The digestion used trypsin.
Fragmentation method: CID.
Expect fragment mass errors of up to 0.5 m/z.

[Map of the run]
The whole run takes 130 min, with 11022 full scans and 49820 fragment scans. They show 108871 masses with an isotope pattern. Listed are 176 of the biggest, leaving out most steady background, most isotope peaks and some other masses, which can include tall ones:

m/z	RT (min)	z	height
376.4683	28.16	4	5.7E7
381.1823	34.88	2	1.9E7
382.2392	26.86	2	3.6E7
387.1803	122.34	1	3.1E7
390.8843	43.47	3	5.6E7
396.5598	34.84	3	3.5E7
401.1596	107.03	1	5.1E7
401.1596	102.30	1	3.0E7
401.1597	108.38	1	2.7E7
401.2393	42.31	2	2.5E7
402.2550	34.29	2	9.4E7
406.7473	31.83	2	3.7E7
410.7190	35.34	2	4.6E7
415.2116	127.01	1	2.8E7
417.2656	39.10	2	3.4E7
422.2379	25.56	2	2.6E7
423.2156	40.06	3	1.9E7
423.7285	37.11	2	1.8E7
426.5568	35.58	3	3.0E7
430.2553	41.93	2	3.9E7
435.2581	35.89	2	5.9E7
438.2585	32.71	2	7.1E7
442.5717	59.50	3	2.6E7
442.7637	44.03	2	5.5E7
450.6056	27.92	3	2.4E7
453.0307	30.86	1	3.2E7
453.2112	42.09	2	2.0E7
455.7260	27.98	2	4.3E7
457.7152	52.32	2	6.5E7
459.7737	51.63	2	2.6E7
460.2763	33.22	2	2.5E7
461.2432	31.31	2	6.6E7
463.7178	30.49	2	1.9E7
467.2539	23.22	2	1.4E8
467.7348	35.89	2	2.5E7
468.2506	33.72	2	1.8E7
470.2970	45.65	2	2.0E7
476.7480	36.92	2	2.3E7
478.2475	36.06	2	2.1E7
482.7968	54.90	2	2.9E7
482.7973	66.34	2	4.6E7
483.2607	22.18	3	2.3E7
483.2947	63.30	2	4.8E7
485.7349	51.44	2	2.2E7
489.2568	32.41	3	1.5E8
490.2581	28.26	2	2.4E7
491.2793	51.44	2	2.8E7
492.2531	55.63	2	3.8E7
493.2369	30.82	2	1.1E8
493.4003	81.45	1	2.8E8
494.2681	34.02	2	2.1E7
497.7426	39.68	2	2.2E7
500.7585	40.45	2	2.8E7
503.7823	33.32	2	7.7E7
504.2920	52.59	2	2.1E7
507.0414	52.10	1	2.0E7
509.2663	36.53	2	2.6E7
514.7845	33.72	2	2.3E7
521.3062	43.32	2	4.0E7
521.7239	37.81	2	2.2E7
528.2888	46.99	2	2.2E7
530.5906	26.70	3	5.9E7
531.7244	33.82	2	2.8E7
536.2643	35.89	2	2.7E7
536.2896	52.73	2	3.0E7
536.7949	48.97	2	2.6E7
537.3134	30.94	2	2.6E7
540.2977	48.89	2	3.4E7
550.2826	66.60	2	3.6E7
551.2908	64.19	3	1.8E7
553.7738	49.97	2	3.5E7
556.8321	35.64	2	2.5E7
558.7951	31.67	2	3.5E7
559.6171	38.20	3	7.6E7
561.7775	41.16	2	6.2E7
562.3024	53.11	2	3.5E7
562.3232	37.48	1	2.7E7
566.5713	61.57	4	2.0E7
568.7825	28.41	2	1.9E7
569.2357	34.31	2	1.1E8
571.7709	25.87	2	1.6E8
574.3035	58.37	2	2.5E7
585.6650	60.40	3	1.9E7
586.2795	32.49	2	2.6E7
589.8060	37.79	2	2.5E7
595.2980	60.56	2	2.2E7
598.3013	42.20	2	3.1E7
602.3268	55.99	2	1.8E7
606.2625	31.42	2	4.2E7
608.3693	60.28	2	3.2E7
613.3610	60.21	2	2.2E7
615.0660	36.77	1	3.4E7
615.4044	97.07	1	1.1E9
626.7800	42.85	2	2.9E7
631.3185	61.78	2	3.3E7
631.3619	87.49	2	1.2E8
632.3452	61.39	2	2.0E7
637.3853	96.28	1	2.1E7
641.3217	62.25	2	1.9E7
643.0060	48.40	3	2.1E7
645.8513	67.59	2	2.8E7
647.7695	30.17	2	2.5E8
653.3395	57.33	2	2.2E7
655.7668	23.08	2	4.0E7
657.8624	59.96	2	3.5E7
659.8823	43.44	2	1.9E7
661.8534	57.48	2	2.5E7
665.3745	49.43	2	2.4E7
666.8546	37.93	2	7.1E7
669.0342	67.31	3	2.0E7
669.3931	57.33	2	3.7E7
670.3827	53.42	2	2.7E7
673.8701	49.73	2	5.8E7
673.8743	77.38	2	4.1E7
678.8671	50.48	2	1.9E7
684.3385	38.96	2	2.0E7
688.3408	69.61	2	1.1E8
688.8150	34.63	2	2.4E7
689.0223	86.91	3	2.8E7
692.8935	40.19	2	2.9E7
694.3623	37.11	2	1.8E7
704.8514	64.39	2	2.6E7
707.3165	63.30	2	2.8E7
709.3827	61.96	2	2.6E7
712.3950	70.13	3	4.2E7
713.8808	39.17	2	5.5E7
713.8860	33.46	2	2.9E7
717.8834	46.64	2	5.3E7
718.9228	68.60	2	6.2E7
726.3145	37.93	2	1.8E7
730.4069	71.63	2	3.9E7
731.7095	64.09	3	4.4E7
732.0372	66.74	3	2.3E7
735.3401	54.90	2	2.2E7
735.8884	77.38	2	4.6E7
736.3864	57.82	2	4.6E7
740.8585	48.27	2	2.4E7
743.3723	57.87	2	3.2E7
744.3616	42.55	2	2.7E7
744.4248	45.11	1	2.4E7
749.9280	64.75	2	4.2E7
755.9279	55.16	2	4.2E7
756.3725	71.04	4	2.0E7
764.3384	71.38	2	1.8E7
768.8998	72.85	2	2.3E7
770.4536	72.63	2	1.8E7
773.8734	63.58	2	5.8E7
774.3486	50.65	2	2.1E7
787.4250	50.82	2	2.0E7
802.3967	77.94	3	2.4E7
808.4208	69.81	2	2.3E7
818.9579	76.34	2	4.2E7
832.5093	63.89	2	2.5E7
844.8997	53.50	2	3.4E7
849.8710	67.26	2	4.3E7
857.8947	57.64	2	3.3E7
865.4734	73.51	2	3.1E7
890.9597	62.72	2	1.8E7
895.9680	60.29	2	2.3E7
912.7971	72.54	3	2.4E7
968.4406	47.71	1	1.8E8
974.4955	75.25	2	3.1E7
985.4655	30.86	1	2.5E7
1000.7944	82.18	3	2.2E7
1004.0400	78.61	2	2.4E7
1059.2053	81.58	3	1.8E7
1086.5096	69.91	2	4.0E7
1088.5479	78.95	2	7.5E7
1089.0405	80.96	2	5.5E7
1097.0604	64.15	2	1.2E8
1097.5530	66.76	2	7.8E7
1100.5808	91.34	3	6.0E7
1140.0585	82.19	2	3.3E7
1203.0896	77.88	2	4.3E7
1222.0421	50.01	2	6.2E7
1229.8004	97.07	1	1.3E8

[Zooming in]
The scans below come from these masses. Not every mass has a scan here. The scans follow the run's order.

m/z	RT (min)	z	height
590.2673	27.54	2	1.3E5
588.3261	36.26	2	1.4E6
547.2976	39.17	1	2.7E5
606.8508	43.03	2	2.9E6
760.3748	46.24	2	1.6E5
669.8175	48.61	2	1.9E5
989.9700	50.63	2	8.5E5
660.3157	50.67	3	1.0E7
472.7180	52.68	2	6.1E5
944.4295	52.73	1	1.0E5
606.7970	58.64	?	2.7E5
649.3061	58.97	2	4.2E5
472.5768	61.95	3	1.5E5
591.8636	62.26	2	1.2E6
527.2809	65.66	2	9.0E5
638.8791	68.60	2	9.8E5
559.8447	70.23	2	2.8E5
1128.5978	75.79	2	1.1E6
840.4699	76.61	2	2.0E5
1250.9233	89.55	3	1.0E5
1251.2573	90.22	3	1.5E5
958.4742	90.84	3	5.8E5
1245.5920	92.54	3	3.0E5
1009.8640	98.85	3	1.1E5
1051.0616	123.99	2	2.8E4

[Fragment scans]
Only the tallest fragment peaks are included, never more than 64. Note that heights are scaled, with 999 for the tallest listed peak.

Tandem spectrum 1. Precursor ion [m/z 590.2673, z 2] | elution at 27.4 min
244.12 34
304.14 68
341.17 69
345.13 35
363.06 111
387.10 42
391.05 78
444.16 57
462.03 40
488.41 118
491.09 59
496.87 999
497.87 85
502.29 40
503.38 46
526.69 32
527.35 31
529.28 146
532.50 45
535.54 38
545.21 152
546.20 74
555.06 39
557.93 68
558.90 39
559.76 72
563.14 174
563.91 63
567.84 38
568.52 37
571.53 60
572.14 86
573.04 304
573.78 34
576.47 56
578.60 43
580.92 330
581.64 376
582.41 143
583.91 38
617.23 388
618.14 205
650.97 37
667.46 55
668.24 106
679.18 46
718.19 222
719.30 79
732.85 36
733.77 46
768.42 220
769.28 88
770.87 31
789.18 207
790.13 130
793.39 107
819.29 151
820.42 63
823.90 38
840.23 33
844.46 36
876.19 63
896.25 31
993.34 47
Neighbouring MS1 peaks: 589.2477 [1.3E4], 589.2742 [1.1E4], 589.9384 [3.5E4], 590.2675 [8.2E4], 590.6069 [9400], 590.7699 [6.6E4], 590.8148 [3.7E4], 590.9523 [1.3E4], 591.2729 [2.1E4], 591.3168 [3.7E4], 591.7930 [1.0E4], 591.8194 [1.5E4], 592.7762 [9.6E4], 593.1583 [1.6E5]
Peak assignments: 304.14 (y2), 617.23 (y5), 718.19 (y6), 789.18 (y7), 993.34 (y9), 496.87 (y9^2), 244.12 (b3), 391.05 (b4), 462.03 (b5), 563.14 (b6), 876.19 (b9), 444.16 (b5-H2O), 545.21 (b6-H2O), 363.06 (a4), 581.64 (prec-H2O^2), 546.20 (b6-H2O 13C), 618.14 (y5 13C), 719.30 (y6 13C), 790.13 (y7 13C)
Sequence: GEGFATPTDER - secure

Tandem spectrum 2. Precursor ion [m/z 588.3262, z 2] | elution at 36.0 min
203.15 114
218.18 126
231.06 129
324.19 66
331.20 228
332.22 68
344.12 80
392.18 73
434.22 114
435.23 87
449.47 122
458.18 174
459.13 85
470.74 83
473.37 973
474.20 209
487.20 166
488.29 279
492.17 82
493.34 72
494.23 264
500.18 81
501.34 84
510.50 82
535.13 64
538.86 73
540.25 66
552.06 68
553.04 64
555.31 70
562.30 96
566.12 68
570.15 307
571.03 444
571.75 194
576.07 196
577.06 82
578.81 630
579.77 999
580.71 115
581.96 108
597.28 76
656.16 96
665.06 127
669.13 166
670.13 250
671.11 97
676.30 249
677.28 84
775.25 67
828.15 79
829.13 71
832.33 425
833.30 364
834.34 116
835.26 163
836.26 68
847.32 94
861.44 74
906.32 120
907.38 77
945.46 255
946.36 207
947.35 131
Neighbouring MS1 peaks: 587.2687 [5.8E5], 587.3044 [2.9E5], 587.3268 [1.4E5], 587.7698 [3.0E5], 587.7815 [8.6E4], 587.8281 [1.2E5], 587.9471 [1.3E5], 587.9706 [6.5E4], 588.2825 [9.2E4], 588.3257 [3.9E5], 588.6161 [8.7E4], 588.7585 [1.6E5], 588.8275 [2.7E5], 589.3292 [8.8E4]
Peak assignments: 434.22 (y4), 562.30 (y5), 676.30 (y6), 775.25 (y7), 832.33 (y8), 945.46 (y9), 473.37 (y9^2), 538.86 (y10^2), 231.06 (b2), 344.12 (b3), 500.18 (b5), 597.28 (b6-NH3), 203.15 (a2), 677.28 (y6 13C)
Sequence: VMIGVNQSSIK - secure

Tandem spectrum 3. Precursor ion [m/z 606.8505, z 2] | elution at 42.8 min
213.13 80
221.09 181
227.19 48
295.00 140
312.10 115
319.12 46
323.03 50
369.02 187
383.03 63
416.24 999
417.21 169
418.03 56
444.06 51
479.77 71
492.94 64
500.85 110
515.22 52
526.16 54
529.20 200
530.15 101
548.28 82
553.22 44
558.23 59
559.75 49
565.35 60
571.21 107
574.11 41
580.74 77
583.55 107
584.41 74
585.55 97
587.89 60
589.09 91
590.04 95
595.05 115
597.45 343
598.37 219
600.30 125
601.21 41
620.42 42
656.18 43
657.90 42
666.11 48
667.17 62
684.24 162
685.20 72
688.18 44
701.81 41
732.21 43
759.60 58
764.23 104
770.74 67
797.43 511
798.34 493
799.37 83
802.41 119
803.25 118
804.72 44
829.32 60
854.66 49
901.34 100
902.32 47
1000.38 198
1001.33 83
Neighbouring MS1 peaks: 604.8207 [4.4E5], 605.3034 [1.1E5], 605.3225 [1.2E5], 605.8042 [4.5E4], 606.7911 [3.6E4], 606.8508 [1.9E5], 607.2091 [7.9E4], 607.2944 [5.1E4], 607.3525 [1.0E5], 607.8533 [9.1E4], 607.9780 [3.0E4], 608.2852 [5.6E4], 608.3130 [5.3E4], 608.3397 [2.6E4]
Peak assignments: 319.12 (y3), 416.24 (y4), 529.20 (y5), 600.30 (y6), 802.41 (y8), 901.34 (y9), 1000.38 (y10), 500.85 (y10^2), 213.13 (b2), 312.10 (b3), 526.16 (b5), 684.24 (b7), 797.43 (b8), 597.45 (prec-H2O^2), 417.21 (y4 13C), 601.21 (y6 13C), 685.20 (b7 13C), 902.32 (y9 13C), 1001.33 (y10 13C)
Sequence: IVVVDSALPSGR - secure

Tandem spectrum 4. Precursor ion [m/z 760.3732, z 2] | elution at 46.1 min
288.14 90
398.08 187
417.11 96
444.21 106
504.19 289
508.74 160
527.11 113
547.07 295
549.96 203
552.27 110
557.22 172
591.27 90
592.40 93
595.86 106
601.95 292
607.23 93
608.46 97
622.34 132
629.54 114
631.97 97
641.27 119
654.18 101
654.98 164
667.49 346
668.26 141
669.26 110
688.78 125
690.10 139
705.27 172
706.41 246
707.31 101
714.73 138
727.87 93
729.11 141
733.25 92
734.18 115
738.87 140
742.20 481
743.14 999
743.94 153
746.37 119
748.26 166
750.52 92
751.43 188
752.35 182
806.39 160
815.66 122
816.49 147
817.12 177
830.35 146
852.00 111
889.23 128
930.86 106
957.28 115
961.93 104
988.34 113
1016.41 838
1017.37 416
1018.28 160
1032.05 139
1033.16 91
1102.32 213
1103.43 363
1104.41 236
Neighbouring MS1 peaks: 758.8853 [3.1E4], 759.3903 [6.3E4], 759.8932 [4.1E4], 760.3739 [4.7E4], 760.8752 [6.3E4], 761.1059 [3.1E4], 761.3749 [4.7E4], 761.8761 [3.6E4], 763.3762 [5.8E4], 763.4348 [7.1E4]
Peak assignments: 288.14 (y2), 705.27 (y7), 806.39 (y8), 1016.41 (y10), 508.74 (y10^2), 504.19 (b5), 417.11 (b4 or y3), 1103.43 (y11 or b12), 751.43 (prec-H2O^2), 1017.37 (y10 13C)
Sequence: MGDISPLTGSSGEIR - favoured

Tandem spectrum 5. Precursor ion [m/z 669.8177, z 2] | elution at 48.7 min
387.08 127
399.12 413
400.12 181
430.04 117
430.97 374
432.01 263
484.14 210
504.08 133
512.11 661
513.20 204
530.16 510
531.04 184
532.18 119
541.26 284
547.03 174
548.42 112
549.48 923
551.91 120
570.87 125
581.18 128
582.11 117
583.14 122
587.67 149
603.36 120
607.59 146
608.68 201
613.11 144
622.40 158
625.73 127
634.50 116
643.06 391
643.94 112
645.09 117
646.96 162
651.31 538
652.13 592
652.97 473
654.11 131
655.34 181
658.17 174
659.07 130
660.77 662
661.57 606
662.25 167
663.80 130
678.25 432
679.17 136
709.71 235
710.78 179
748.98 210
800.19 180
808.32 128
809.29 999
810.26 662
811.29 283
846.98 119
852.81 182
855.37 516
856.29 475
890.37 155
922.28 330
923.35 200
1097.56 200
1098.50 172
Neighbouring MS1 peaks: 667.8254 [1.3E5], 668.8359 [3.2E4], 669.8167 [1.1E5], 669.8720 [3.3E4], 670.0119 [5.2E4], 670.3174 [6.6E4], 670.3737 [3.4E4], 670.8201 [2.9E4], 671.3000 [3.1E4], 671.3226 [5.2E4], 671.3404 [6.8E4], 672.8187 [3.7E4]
Peak assignments: 547.03 (y5), 678.25 (y6), 809.29 (y7), 922.28 (y8), 530.16 (b5), 399.12 (b4-H2O), 512.11 (b5-H2O), 660.77 (prec-H2O^2), 513.20 (b5-H2O 13C), 531.04 (b5 13C), 679.17 (y6 13C), 810.26 (y7 13C), 923.35 (y8 13C)
Sequence: ESEAIMMDVVSK - probable

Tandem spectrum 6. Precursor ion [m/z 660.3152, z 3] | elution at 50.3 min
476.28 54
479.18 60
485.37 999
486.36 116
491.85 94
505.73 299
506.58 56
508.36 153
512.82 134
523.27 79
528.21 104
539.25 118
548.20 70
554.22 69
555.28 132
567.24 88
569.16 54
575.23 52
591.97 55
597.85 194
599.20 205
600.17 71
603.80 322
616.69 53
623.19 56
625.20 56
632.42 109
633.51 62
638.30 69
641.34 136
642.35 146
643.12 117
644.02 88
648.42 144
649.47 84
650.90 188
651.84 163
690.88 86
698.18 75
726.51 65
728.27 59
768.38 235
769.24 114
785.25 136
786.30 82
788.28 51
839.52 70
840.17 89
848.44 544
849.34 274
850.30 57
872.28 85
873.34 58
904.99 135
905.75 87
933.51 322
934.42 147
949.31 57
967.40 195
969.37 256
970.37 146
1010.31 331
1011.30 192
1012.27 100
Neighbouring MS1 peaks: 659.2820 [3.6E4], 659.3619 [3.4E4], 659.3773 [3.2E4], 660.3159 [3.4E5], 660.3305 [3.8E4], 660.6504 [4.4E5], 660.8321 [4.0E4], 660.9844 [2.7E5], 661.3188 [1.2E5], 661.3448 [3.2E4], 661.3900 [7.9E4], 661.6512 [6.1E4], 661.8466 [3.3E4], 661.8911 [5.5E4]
Peak assignments: 528.21 (y4), 599.20 (y5), 698.18 (y6), 785.25 (y7), 872.28 (y8), 969.37 (y9), 485.37 (y9^2), 848.44 (y16^2), 904.99 (y17^2), 603.80 (y17^3), 933.51 (y18^2), 1010.31 (b10), 505.73 (b10^2), 554.22 (b11^2), 641.34 (b13^2), 690.88 (b14^2), 726.51 (b15^2), 768.38 (y15^2 or y7-NH3), 600.17 (y5 13C), 786.30 (y7 13C), 970.37 (y9 13C), 1011.30 (b10 13C)
Sequence: LGIC[Carbamidomethyl]GEHGGEPSSVAFFSK - secure

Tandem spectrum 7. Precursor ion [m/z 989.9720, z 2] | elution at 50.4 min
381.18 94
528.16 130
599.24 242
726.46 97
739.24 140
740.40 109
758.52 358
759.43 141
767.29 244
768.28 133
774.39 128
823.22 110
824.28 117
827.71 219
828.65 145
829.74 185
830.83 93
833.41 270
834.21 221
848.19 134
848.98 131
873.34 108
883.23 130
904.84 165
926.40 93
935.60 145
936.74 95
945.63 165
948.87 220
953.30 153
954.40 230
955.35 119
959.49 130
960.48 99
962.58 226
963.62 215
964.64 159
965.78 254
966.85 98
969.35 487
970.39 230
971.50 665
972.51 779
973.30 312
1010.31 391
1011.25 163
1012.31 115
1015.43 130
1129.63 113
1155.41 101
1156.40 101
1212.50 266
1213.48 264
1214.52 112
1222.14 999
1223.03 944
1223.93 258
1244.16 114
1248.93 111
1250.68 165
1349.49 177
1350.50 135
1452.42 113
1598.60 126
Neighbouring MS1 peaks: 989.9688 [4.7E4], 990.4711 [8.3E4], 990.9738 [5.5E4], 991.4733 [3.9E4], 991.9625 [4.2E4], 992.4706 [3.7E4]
The same neutral mass as scan 6, at another charge and at about the same time. Recurring here: that scan's b10, y4, y5, y9 and y17^2.
Peak assignments: 381.18 (y3), 528.16 (y4), 599.24 (y5), 969.35 (y9), 1155.41 (y11), 1212.50 (y12), 1349.49 (y13), 904.84 (y17^2), 767.29 (b7), 824.28 (b8), 1010.31 (b10), 1598.60 (b16), 873.34 (b17^2), 739.24 (a7), 970.39 (y9 13C), 1011.25 (b10 13C), 1350.50 (y13 13C)
Sequence: LGIC[Carbamidomethyl]GEHGGEPSSVAFFSK - secure

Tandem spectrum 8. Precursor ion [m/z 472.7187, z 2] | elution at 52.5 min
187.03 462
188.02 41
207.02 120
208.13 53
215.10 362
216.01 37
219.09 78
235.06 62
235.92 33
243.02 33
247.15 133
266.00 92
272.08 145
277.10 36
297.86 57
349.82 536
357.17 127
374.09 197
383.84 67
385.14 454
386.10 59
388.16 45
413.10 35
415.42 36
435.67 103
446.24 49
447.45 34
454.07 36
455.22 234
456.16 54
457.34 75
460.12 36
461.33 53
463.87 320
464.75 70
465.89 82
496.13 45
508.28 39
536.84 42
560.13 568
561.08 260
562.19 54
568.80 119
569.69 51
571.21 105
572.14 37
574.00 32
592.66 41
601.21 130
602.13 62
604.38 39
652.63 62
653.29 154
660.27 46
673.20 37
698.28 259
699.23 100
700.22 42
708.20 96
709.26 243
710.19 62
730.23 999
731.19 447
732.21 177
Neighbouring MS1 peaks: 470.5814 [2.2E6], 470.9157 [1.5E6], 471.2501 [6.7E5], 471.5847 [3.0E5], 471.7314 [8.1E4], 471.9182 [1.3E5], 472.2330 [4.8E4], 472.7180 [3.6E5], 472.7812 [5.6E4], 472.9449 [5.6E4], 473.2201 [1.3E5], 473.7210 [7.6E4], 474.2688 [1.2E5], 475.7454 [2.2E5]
Peak assignments: 243.02 (y2), 374.09 (y3), 560.13 (y4), 673.20 (y5), 730.23 (y6), 215.10 (b2), 272.08 (b3), 385.14 (b4), 571.21 (b5), 187.03 (a2), 463.87 (prec-H2O^2), 386.10 (b4 13C), 561.08 (y4 13C), 572.14 (b5 13C), 731.19 (y6 13C)
Sequence: DVGLWMSH - secure

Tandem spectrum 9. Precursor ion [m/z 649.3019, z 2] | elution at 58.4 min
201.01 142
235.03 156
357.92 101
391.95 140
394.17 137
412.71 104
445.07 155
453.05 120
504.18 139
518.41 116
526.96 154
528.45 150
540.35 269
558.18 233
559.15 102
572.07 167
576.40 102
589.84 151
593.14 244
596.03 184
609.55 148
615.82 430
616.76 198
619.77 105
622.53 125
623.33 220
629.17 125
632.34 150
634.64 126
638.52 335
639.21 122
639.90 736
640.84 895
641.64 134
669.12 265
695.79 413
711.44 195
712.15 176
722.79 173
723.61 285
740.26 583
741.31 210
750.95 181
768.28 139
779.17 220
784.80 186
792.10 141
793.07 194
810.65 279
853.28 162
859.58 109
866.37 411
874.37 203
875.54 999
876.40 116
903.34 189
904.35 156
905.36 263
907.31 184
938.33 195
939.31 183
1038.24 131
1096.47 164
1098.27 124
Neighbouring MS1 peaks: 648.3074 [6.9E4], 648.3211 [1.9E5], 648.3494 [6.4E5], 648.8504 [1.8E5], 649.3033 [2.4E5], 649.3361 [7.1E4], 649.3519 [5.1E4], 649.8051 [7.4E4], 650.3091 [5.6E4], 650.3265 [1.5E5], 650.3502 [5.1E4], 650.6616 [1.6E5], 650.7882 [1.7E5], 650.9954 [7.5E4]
Peak assignments: 669.12 (y5), 740.26 (y6), 853.28 (y7), 201.01 (b2), 445.07 (b4), 558.18 (b5), 629.17 (b6), 639.90 (prec-H2O^2), 559.15 (b5 13C), 741.31 (y6 13C)
Sequence: LSDELAEDMFK - secure

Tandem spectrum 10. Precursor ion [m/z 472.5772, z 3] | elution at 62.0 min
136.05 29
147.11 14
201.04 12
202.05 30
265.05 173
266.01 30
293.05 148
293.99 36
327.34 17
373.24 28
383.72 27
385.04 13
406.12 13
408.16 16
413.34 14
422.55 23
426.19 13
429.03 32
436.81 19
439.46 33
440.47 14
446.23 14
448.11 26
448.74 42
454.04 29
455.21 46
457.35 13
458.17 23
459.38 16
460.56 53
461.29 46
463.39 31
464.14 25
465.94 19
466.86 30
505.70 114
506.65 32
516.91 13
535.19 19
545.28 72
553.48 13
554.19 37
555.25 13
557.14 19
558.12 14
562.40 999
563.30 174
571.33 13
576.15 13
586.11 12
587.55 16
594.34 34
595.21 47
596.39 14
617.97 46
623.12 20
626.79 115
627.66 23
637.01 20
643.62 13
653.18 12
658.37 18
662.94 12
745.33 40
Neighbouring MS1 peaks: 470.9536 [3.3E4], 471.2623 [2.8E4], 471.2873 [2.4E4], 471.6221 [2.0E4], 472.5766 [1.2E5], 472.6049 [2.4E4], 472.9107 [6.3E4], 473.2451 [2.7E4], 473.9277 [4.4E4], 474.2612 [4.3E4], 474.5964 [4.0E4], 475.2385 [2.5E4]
Peak assignments: 554.19 (y4), 383.72 (y6^2), 505.70 (y8^2), 562.40 (y9^2), 626.79 (y10^2), 293.05 (b2), 745.33 (b6-H2O), 265.05 (a2), 555.25 (y4 13C)
Sequence: YELDELVEHLR - secure

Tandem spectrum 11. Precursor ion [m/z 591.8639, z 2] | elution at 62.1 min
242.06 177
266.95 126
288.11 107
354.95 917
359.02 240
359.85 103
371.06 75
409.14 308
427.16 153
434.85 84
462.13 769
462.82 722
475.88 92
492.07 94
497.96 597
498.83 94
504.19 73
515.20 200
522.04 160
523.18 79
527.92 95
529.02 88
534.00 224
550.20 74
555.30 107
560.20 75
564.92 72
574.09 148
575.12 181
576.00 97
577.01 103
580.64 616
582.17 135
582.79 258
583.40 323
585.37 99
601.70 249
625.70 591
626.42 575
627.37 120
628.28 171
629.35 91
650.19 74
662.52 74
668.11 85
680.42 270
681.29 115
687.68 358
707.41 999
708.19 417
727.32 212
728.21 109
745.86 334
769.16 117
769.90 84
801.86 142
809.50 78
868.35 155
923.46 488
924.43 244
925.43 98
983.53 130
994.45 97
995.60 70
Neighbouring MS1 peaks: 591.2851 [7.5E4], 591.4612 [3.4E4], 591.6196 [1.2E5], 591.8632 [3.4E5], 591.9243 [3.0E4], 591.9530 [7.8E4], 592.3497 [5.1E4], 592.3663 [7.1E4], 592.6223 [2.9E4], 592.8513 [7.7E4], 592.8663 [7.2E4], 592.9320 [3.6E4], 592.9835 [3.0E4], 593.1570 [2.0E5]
Peak assignments: 288.11 (y2), 515.20 (y4), 628.28 (y5), 727.32 (y6), 923.46 (y8), 462.13 (y8^2), 994.45 (y9), 497.96 (y9^2), 555.30 (b6), 668.11 (b7), 809.50 (y7-NH3), 242.06 (b3-H2O), 650.19 (b7-H2O), 582.79 (prec-H2O^2), 629.35 (y5 13C), 728.21 (y6 13C), 924.43 (y8 13C), 995.60 (y9 13C)
Sequence: STAPVVLNLLR - secure

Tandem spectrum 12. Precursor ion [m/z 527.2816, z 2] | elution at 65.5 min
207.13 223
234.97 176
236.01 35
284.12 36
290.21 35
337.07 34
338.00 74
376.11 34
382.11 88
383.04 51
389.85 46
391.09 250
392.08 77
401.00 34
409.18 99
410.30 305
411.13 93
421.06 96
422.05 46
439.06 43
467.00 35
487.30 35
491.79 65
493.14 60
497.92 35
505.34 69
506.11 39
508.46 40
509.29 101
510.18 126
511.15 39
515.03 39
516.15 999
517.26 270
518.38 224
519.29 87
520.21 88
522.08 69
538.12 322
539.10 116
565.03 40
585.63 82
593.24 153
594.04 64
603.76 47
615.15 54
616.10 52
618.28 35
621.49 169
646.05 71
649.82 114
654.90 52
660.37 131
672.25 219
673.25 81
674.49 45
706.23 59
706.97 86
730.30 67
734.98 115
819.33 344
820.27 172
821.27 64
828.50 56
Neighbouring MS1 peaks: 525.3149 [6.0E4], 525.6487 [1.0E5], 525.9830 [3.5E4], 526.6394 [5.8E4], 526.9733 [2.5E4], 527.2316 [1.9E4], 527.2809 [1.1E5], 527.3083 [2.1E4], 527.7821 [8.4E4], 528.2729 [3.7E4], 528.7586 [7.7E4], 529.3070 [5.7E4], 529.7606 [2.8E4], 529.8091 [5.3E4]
Peak assignments: 516.15 (y4), 615.15 (y5), 672.25 (y6), 819.33 (y7), 410.30 (y7^2), 234.97 (b2), 382.11 (b3), 439.06 (b4), 538.12 (b5), 421.06 (b4-H2O), 520.21 (b5-H2O), 207.13 (a2), 510.18 (a5), 517.26 (y4 13C), 539.10 (b5 13C), 673.25 (y6 13C), 820.27 (y7 13C)
Sequence: SFFGVPMIR - probable

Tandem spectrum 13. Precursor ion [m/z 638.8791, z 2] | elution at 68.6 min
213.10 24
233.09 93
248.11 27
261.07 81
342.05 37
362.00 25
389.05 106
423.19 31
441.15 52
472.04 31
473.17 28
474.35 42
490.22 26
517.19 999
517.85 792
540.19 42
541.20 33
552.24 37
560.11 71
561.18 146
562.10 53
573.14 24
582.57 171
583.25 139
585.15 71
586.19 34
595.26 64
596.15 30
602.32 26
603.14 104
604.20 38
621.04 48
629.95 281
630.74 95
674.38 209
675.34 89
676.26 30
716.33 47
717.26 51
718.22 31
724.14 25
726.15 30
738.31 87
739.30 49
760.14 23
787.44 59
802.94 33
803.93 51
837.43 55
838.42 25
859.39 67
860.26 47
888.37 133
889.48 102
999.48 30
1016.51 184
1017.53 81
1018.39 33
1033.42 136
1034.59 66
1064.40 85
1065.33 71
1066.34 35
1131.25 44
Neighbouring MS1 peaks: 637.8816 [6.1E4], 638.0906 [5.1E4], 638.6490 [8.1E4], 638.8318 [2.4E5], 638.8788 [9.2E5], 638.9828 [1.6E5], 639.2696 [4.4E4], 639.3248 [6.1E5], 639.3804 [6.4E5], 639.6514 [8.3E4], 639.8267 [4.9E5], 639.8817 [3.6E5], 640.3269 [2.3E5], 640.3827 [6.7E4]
Peak assignments: 248.11 (y2), 474.35 (y4), 561.18 (y5), 674.38 (y6), 787.44 (y7), 888.37 (y8), 1016.51 (y9), 261.07 (b2), 389.05 (b3), 490.22 (b4), 603.14 (b5), 716.33 (b6), 999.48 (y9-NH3), 472.04 (b4-H2O), 585.15 (b5-H2O), 233.09 (a2), 629.95 (prec-H2O^2), 562.10 (y5 13C), 604.20 (b5 13C), 675.34 (y6 13C), 1017.53 (y9 13C)
Sequence: PYQTLISLITK - secure

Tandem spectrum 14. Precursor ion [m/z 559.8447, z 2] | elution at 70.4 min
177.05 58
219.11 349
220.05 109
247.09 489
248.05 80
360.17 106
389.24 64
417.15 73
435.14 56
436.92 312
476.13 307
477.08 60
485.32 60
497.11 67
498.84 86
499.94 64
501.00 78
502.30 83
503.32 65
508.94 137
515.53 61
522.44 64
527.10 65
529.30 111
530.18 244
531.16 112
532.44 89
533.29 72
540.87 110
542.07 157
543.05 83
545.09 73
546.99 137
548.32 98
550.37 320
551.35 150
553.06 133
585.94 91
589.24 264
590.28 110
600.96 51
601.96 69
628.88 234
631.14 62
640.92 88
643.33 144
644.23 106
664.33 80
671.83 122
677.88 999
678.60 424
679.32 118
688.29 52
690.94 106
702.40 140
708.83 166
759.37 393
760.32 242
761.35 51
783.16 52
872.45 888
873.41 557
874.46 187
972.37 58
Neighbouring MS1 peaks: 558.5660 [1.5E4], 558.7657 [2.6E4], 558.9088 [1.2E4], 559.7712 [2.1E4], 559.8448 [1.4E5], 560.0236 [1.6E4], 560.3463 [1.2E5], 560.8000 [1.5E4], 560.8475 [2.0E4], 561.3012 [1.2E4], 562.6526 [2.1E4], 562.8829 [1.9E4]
Peak assignments: 476.13 (y4), 589.24 (y5), 702.40 (y6), 759.37 (y7), 872.45 (y8), 436.92 (y8^2), 247.09 (b2), 360.17 (b3), 417.15 (b4), 530.18 (b5), 643.33 (b6), 972.37 (b9), 219.11 (a2), 502.30 (a5), 550.37 (prec-H2O^2), 477.08 (y4 13C), 531.16 (b5 13C), 590.28 (y5 13C), 760.32 (y7 13C), 873.41 (y8 13C)
Sequence: FVIGILSLEK - secure

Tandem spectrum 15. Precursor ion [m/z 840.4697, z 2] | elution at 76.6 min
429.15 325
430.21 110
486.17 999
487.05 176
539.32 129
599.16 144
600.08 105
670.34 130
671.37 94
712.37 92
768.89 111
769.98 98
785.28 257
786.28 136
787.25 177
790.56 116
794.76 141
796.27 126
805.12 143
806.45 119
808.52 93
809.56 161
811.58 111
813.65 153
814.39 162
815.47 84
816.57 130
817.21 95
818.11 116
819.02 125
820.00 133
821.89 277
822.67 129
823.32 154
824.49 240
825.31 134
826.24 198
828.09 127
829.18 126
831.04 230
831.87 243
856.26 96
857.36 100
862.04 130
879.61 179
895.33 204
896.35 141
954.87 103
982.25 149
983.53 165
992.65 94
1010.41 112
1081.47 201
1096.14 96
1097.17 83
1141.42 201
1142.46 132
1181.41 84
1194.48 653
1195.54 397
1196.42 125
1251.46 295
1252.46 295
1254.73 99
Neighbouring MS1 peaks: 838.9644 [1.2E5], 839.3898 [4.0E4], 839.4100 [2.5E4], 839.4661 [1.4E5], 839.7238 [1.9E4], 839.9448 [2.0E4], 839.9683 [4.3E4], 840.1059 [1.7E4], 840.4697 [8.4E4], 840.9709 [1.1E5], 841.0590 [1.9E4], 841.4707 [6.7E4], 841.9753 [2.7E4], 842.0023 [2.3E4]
Peak assignments: 429.15 (y4), 486.17 (y5), 599.16 (y6), 670.34 (y7), 785.28 (y8), 856.26 (y9), 1141.42 (y12), 539.32 (b6), 895.33 (b10), 1010.41 (b11), 1081.47 (b12), 1194.48 (b13), 1251.46 (b14), 430.21 (y4 13C), 487.05 (y5 13C), 786.28 (y8 13C), 896.35 (b10 13C), 1142.46 (y12 13C), 1195.54 (b13 13C)
Sequence: AAIAVLGDLADALGPNAK - secure

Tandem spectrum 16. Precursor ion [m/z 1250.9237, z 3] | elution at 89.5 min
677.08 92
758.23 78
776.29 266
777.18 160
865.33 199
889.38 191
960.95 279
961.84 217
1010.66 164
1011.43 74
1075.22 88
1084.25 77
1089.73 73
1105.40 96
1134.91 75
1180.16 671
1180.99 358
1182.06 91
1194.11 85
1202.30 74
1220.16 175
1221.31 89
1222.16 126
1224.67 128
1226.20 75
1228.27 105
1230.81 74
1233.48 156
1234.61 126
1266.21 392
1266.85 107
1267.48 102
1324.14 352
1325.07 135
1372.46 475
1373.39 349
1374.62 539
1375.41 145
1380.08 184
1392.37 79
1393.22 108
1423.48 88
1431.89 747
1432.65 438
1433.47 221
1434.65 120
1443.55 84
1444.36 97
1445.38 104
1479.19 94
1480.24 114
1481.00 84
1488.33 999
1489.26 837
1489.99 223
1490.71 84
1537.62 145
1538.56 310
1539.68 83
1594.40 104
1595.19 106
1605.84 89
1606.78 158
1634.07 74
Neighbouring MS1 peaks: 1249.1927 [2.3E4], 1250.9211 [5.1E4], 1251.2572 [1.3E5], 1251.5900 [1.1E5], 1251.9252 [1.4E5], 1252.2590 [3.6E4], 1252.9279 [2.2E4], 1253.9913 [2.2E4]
Peak assignments: 960.95 (y17^2), 1010.66 (y18^2), 1075.22 (y19^2), 1180.16 (y21^2), 1266.21 (y23^2), 1324.14 (y24^2), 1431.89 (y26^2), 1488.33 (y27^2), 1537.62 (y28^2), 1594.40 (y29^2), 677.08 (b6), 776.29 (b7), 889.38 (b8), 1105.40 (b10), 1392.37 (b13), 758.23 (b7-H2O), 1202.30 (b11-H2O), 1374.62 (y25^2 or b13-H2O), 777.18 (b7 13C)
Sequence: DMDSDLVLDTDGDPLEVGSEYYIHAAM[Oxidation]LPQVIGR - probable

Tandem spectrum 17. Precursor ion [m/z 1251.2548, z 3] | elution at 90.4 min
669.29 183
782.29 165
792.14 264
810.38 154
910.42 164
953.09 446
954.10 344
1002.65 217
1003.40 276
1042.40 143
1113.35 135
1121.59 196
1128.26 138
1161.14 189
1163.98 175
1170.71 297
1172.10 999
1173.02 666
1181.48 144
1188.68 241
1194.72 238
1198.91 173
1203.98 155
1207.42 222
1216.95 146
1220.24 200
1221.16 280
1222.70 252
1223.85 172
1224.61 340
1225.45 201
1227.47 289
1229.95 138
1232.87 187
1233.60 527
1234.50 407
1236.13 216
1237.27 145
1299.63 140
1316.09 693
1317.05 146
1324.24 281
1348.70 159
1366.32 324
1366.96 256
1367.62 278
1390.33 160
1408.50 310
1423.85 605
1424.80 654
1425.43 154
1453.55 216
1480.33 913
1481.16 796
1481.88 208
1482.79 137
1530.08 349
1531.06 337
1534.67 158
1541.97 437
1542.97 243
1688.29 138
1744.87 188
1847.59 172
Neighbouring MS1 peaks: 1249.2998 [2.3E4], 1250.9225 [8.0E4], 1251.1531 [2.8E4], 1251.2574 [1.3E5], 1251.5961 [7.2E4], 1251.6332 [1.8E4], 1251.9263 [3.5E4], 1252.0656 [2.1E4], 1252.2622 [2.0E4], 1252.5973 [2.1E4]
Peak assignments: 669.29 (y6), 782.29 (y7), 953.09 (y17^2), 1002.65 (y18^2), 1172.10 (y21^2), 1229.95 (y22^2), 1316.09 (y24^2), 1366.32 (y25^2), 1423.85 (y26^2), 1480.33 (y27^2), 1530.08 (y28^2), 1744.87 (y32^2), 792.14 (b7), 1121.59 (b10), 1408.50 (b13), 1348.70 (b24^2), 1541.97 (b28^2)
Sequence: DM[Oxidation]DSDLVLDTDGDPLEVGSEYYIHAAMLPQVIGR selected as M+1 - probable

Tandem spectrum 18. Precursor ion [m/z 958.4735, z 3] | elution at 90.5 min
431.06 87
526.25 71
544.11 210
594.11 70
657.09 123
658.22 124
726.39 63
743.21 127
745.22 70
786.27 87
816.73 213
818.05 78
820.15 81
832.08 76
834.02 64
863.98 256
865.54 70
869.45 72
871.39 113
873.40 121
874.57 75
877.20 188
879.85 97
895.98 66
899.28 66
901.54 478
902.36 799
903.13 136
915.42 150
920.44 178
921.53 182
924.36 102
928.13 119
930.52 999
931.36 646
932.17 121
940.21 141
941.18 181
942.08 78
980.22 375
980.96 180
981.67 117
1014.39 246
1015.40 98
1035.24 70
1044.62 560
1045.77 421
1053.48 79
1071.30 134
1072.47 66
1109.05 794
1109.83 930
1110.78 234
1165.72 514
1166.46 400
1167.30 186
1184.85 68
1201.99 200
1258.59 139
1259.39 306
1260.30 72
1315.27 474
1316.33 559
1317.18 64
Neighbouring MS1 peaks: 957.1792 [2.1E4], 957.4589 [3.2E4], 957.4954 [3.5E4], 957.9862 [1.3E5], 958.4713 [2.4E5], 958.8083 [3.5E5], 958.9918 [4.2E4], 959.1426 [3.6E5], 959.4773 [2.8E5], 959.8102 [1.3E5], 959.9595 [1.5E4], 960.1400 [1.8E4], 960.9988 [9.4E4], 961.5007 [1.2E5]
Peak assignments: 594.11 (y11^2), 743.21 (y14^2), 816.73 (y15^2), 873.40 (y16^2), 902.36 (y17^2), 930.52 (y18^2), 980.22 (y19^2), 1044.62 (y20^2), 1109.05 (y21^2), 1165.72 (y22^2), 1258.59 (y24^2), 1315.27 (y25^2), 544.11 (b5), 786.27 (b7), 915.42 (b8), 1014.39 (b9), 879.85 (b17^2), 921.53 (y18-H2O^2), 526.25 (b5-H2O), 1053.48 (b10-H2O), 1015.40 (b9 13C)
Sequence: MIIDAIEEVGGIFVVTADHGNAEDMVK - probable

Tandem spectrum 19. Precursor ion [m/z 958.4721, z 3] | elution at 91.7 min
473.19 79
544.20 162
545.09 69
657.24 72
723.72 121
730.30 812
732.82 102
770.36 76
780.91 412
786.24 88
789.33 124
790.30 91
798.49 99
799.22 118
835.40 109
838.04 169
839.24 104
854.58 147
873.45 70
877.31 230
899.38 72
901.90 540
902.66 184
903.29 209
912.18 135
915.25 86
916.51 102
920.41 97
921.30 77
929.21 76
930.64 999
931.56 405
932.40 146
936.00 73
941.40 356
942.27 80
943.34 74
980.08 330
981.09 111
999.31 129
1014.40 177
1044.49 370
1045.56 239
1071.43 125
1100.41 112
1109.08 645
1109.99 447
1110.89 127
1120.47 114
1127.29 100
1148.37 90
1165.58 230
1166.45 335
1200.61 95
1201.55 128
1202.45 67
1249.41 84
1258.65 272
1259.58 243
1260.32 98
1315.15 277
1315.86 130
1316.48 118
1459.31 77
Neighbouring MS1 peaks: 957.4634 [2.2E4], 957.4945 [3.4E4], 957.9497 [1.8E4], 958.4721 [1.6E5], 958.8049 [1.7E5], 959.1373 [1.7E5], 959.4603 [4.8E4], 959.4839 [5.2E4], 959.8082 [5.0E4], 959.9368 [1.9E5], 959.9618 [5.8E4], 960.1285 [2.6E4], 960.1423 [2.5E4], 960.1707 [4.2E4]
Same precursor as scan 18. The peaks in common include that scan's y16^2, y17^2, y18^2, y19^2, y20^2, y21^2, y22^2 and y24^2.
Peak assignments: 873.45 (y16^2), 901.90 (y17^2), 930.64 (y18^2), 980.08 (y19^2), 1044.49 (y20^2), 1109.08 (y21^2), 1165.58 (y22^2), 1201.55 (y23^2), 1258.65 (y24^2), 877.31 (y25^3), 473.19 (b4), 544.20 (b5), 657.24 (b6), 786.24 (b7), 1014.40 (b9), 1071.43 (b10), 1127.29 (b22^2), 1249.41 (b24^2), 789.33 (y7-NH3), 545.09 (b5 13C)
Sequence: MIIDAIEEVGGIFVVTADHGNAEDMVK - probable

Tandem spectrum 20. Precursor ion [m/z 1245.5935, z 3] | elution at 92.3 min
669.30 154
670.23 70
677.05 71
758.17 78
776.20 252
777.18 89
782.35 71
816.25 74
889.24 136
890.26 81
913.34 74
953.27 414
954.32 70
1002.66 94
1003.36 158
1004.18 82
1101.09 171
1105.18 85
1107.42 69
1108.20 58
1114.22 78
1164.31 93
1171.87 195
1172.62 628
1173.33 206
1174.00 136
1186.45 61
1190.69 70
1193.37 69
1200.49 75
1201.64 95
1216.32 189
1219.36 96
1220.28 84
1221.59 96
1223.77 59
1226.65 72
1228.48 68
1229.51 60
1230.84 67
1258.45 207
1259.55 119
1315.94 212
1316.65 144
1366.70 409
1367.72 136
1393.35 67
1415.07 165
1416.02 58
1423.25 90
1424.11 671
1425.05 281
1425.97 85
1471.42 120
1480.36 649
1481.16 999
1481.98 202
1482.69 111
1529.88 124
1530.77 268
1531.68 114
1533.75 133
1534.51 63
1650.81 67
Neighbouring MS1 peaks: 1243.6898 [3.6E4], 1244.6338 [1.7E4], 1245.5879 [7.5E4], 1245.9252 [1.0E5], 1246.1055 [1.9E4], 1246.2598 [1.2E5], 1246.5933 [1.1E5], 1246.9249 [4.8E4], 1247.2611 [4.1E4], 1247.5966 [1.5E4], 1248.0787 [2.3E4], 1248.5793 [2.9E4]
Against scan 16, this peptide measures about 15.99 Da lighter. Recurring here: scan 16's b6, b7 and b8. Moved by the same mass, divided by the ion's charge: that scan's y17^2 to 953.27, y18^2 to 1002.66, y21^2 to 1171.87, y23^2 to 1258.45, y24^2 to 1315.94.
Peak assignments: 669.30 (y6), 782.35 (y7), 913.34 (y8), 953.27 (y17^2), 1002.66 (y18^2), 1171.87 (y21^2), 1258.45 (y23^2), 1315.94 (y24^2), 1424.11 (y26^2), 1480.36 (y27^2), 1529.88 (y28^2), 677.05 (b6), 776.20 (b7), 889.24 (b8), 1533.75 (b28^2), 758.17 (b7-H2O), 1471.42 (b14-H2O or y27-H2O^2), 670.23 (y6 13C), 777.18 (b7 13C), 890.26 (b8 13C)
Sequence: DMDSDLVLDTDGDPLEVGSEYYIHAAMLPQVIGR - probable

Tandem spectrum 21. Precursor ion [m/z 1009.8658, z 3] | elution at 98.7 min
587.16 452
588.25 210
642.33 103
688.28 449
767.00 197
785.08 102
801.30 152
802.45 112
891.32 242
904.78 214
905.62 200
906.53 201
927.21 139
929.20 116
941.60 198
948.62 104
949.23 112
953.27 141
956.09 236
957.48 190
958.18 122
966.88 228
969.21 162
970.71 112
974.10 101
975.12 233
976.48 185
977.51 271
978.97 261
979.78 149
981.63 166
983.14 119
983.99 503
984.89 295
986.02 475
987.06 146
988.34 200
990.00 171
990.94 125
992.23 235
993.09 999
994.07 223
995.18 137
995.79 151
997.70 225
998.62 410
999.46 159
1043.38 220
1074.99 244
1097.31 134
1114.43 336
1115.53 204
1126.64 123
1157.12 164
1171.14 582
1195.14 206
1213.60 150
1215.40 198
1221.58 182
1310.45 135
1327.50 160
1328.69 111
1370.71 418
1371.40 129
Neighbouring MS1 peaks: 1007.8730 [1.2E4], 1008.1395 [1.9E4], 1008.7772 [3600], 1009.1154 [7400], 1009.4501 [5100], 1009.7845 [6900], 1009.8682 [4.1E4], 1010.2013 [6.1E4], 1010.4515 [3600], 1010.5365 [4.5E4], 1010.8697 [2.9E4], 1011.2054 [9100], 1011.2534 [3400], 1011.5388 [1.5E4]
Peak assignments: 587.16 (y5), 688.28 (y6), 801.30 (y7), 1043.38 (y9), 1114.43 (y10), 1215.40 (y11), 958.18 (y18^2), 1327.50 (b11), 957.48 (b17^2), 993.09 (b18^2), 1370.71 (b25^2), 1310.45 (b11-NH3), 983.99 (b18-H2O^2), 588.25 (y5 13C)
Sequence: VLDLENNWETISTAIITANQLTGQLNR - probable

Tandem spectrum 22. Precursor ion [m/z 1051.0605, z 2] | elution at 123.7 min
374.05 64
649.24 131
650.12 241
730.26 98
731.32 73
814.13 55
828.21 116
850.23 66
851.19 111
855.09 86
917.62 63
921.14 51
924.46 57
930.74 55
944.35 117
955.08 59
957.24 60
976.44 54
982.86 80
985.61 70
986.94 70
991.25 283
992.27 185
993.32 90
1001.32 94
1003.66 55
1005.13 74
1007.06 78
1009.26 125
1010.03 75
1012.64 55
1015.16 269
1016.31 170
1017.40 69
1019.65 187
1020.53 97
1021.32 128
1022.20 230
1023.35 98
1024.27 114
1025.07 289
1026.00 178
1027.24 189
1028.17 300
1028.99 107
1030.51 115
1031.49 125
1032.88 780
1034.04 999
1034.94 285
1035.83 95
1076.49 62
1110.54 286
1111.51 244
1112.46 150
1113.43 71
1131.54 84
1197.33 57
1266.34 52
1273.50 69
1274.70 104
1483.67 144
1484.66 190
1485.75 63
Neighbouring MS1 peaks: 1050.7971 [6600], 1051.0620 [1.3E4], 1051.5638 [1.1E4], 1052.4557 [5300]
Peak assignments: 730.26 (y6), 1110.54 (y10), 1273.50 (y11), 1483.67 (y13), 986.94 (y17^2), 374.05 (b3), 828.21 (b7), 991.25 (b8), 1484.66 (b13), 992.27 (b8 13C), 1111.51 (y10 13C), 1485.75 (b13 13C)
Sequence: [Acetyl]-SMIDEPLYPIAVLIDELK - probable

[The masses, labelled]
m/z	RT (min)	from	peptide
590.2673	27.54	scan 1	GEGFATPTDER
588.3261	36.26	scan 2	VMIGVNQSSIK
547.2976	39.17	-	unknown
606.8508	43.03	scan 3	IVVVDSALPSGR
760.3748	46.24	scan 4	MGDISPLTGSSGEIR (uncertain)
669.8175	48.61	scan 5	ESEAIMMDVVSK
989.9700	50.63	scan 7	LGIC[Carbamidomethyl]GEHGGEPSSVAFFSK
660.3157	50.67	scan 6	LGIC[Carbamidomethyl]GEHGGEPSSVAFFSK
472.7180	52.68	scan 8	DVGLWMSH
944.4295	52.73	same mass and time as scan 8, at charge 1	DVGLWMSH
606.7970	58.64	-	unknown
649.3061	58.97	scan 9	LSDELAEDMFK
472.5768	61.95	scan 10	YELDELVEHLR
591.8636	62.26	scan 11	STAPVVLNLLR
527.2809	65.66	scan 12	SFFGVPMIR
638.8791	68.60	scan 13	PYQTLISLITK
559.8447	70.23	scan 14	FVIGILSLEK
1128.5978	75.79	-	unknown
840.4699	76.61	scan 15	AAIAVLGDLADALGPNAK
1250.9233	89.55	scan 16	DMDSDLVLDTDGDPLEVGSEYYIHAAM[Oxidation]LPQVIGR
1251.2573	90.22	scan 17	DM[Oxidation]DSDLVLDTDGDPLEVGSEYYIHAAMLPQVIGR selected as M+1
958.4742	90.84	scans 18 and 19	MIIDAIEEVGGIFVVTADHGNAEDMVK
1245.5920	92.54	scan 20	DMDSDLVLDTDGDPLEVGSEYYIHAAMLPQVIGR
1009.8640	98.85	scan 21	VLDLENNWETISTAIITANQLTGQLNR
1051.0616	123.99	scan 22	[Acetyl]-SMIDEPLYPIAVLIDELK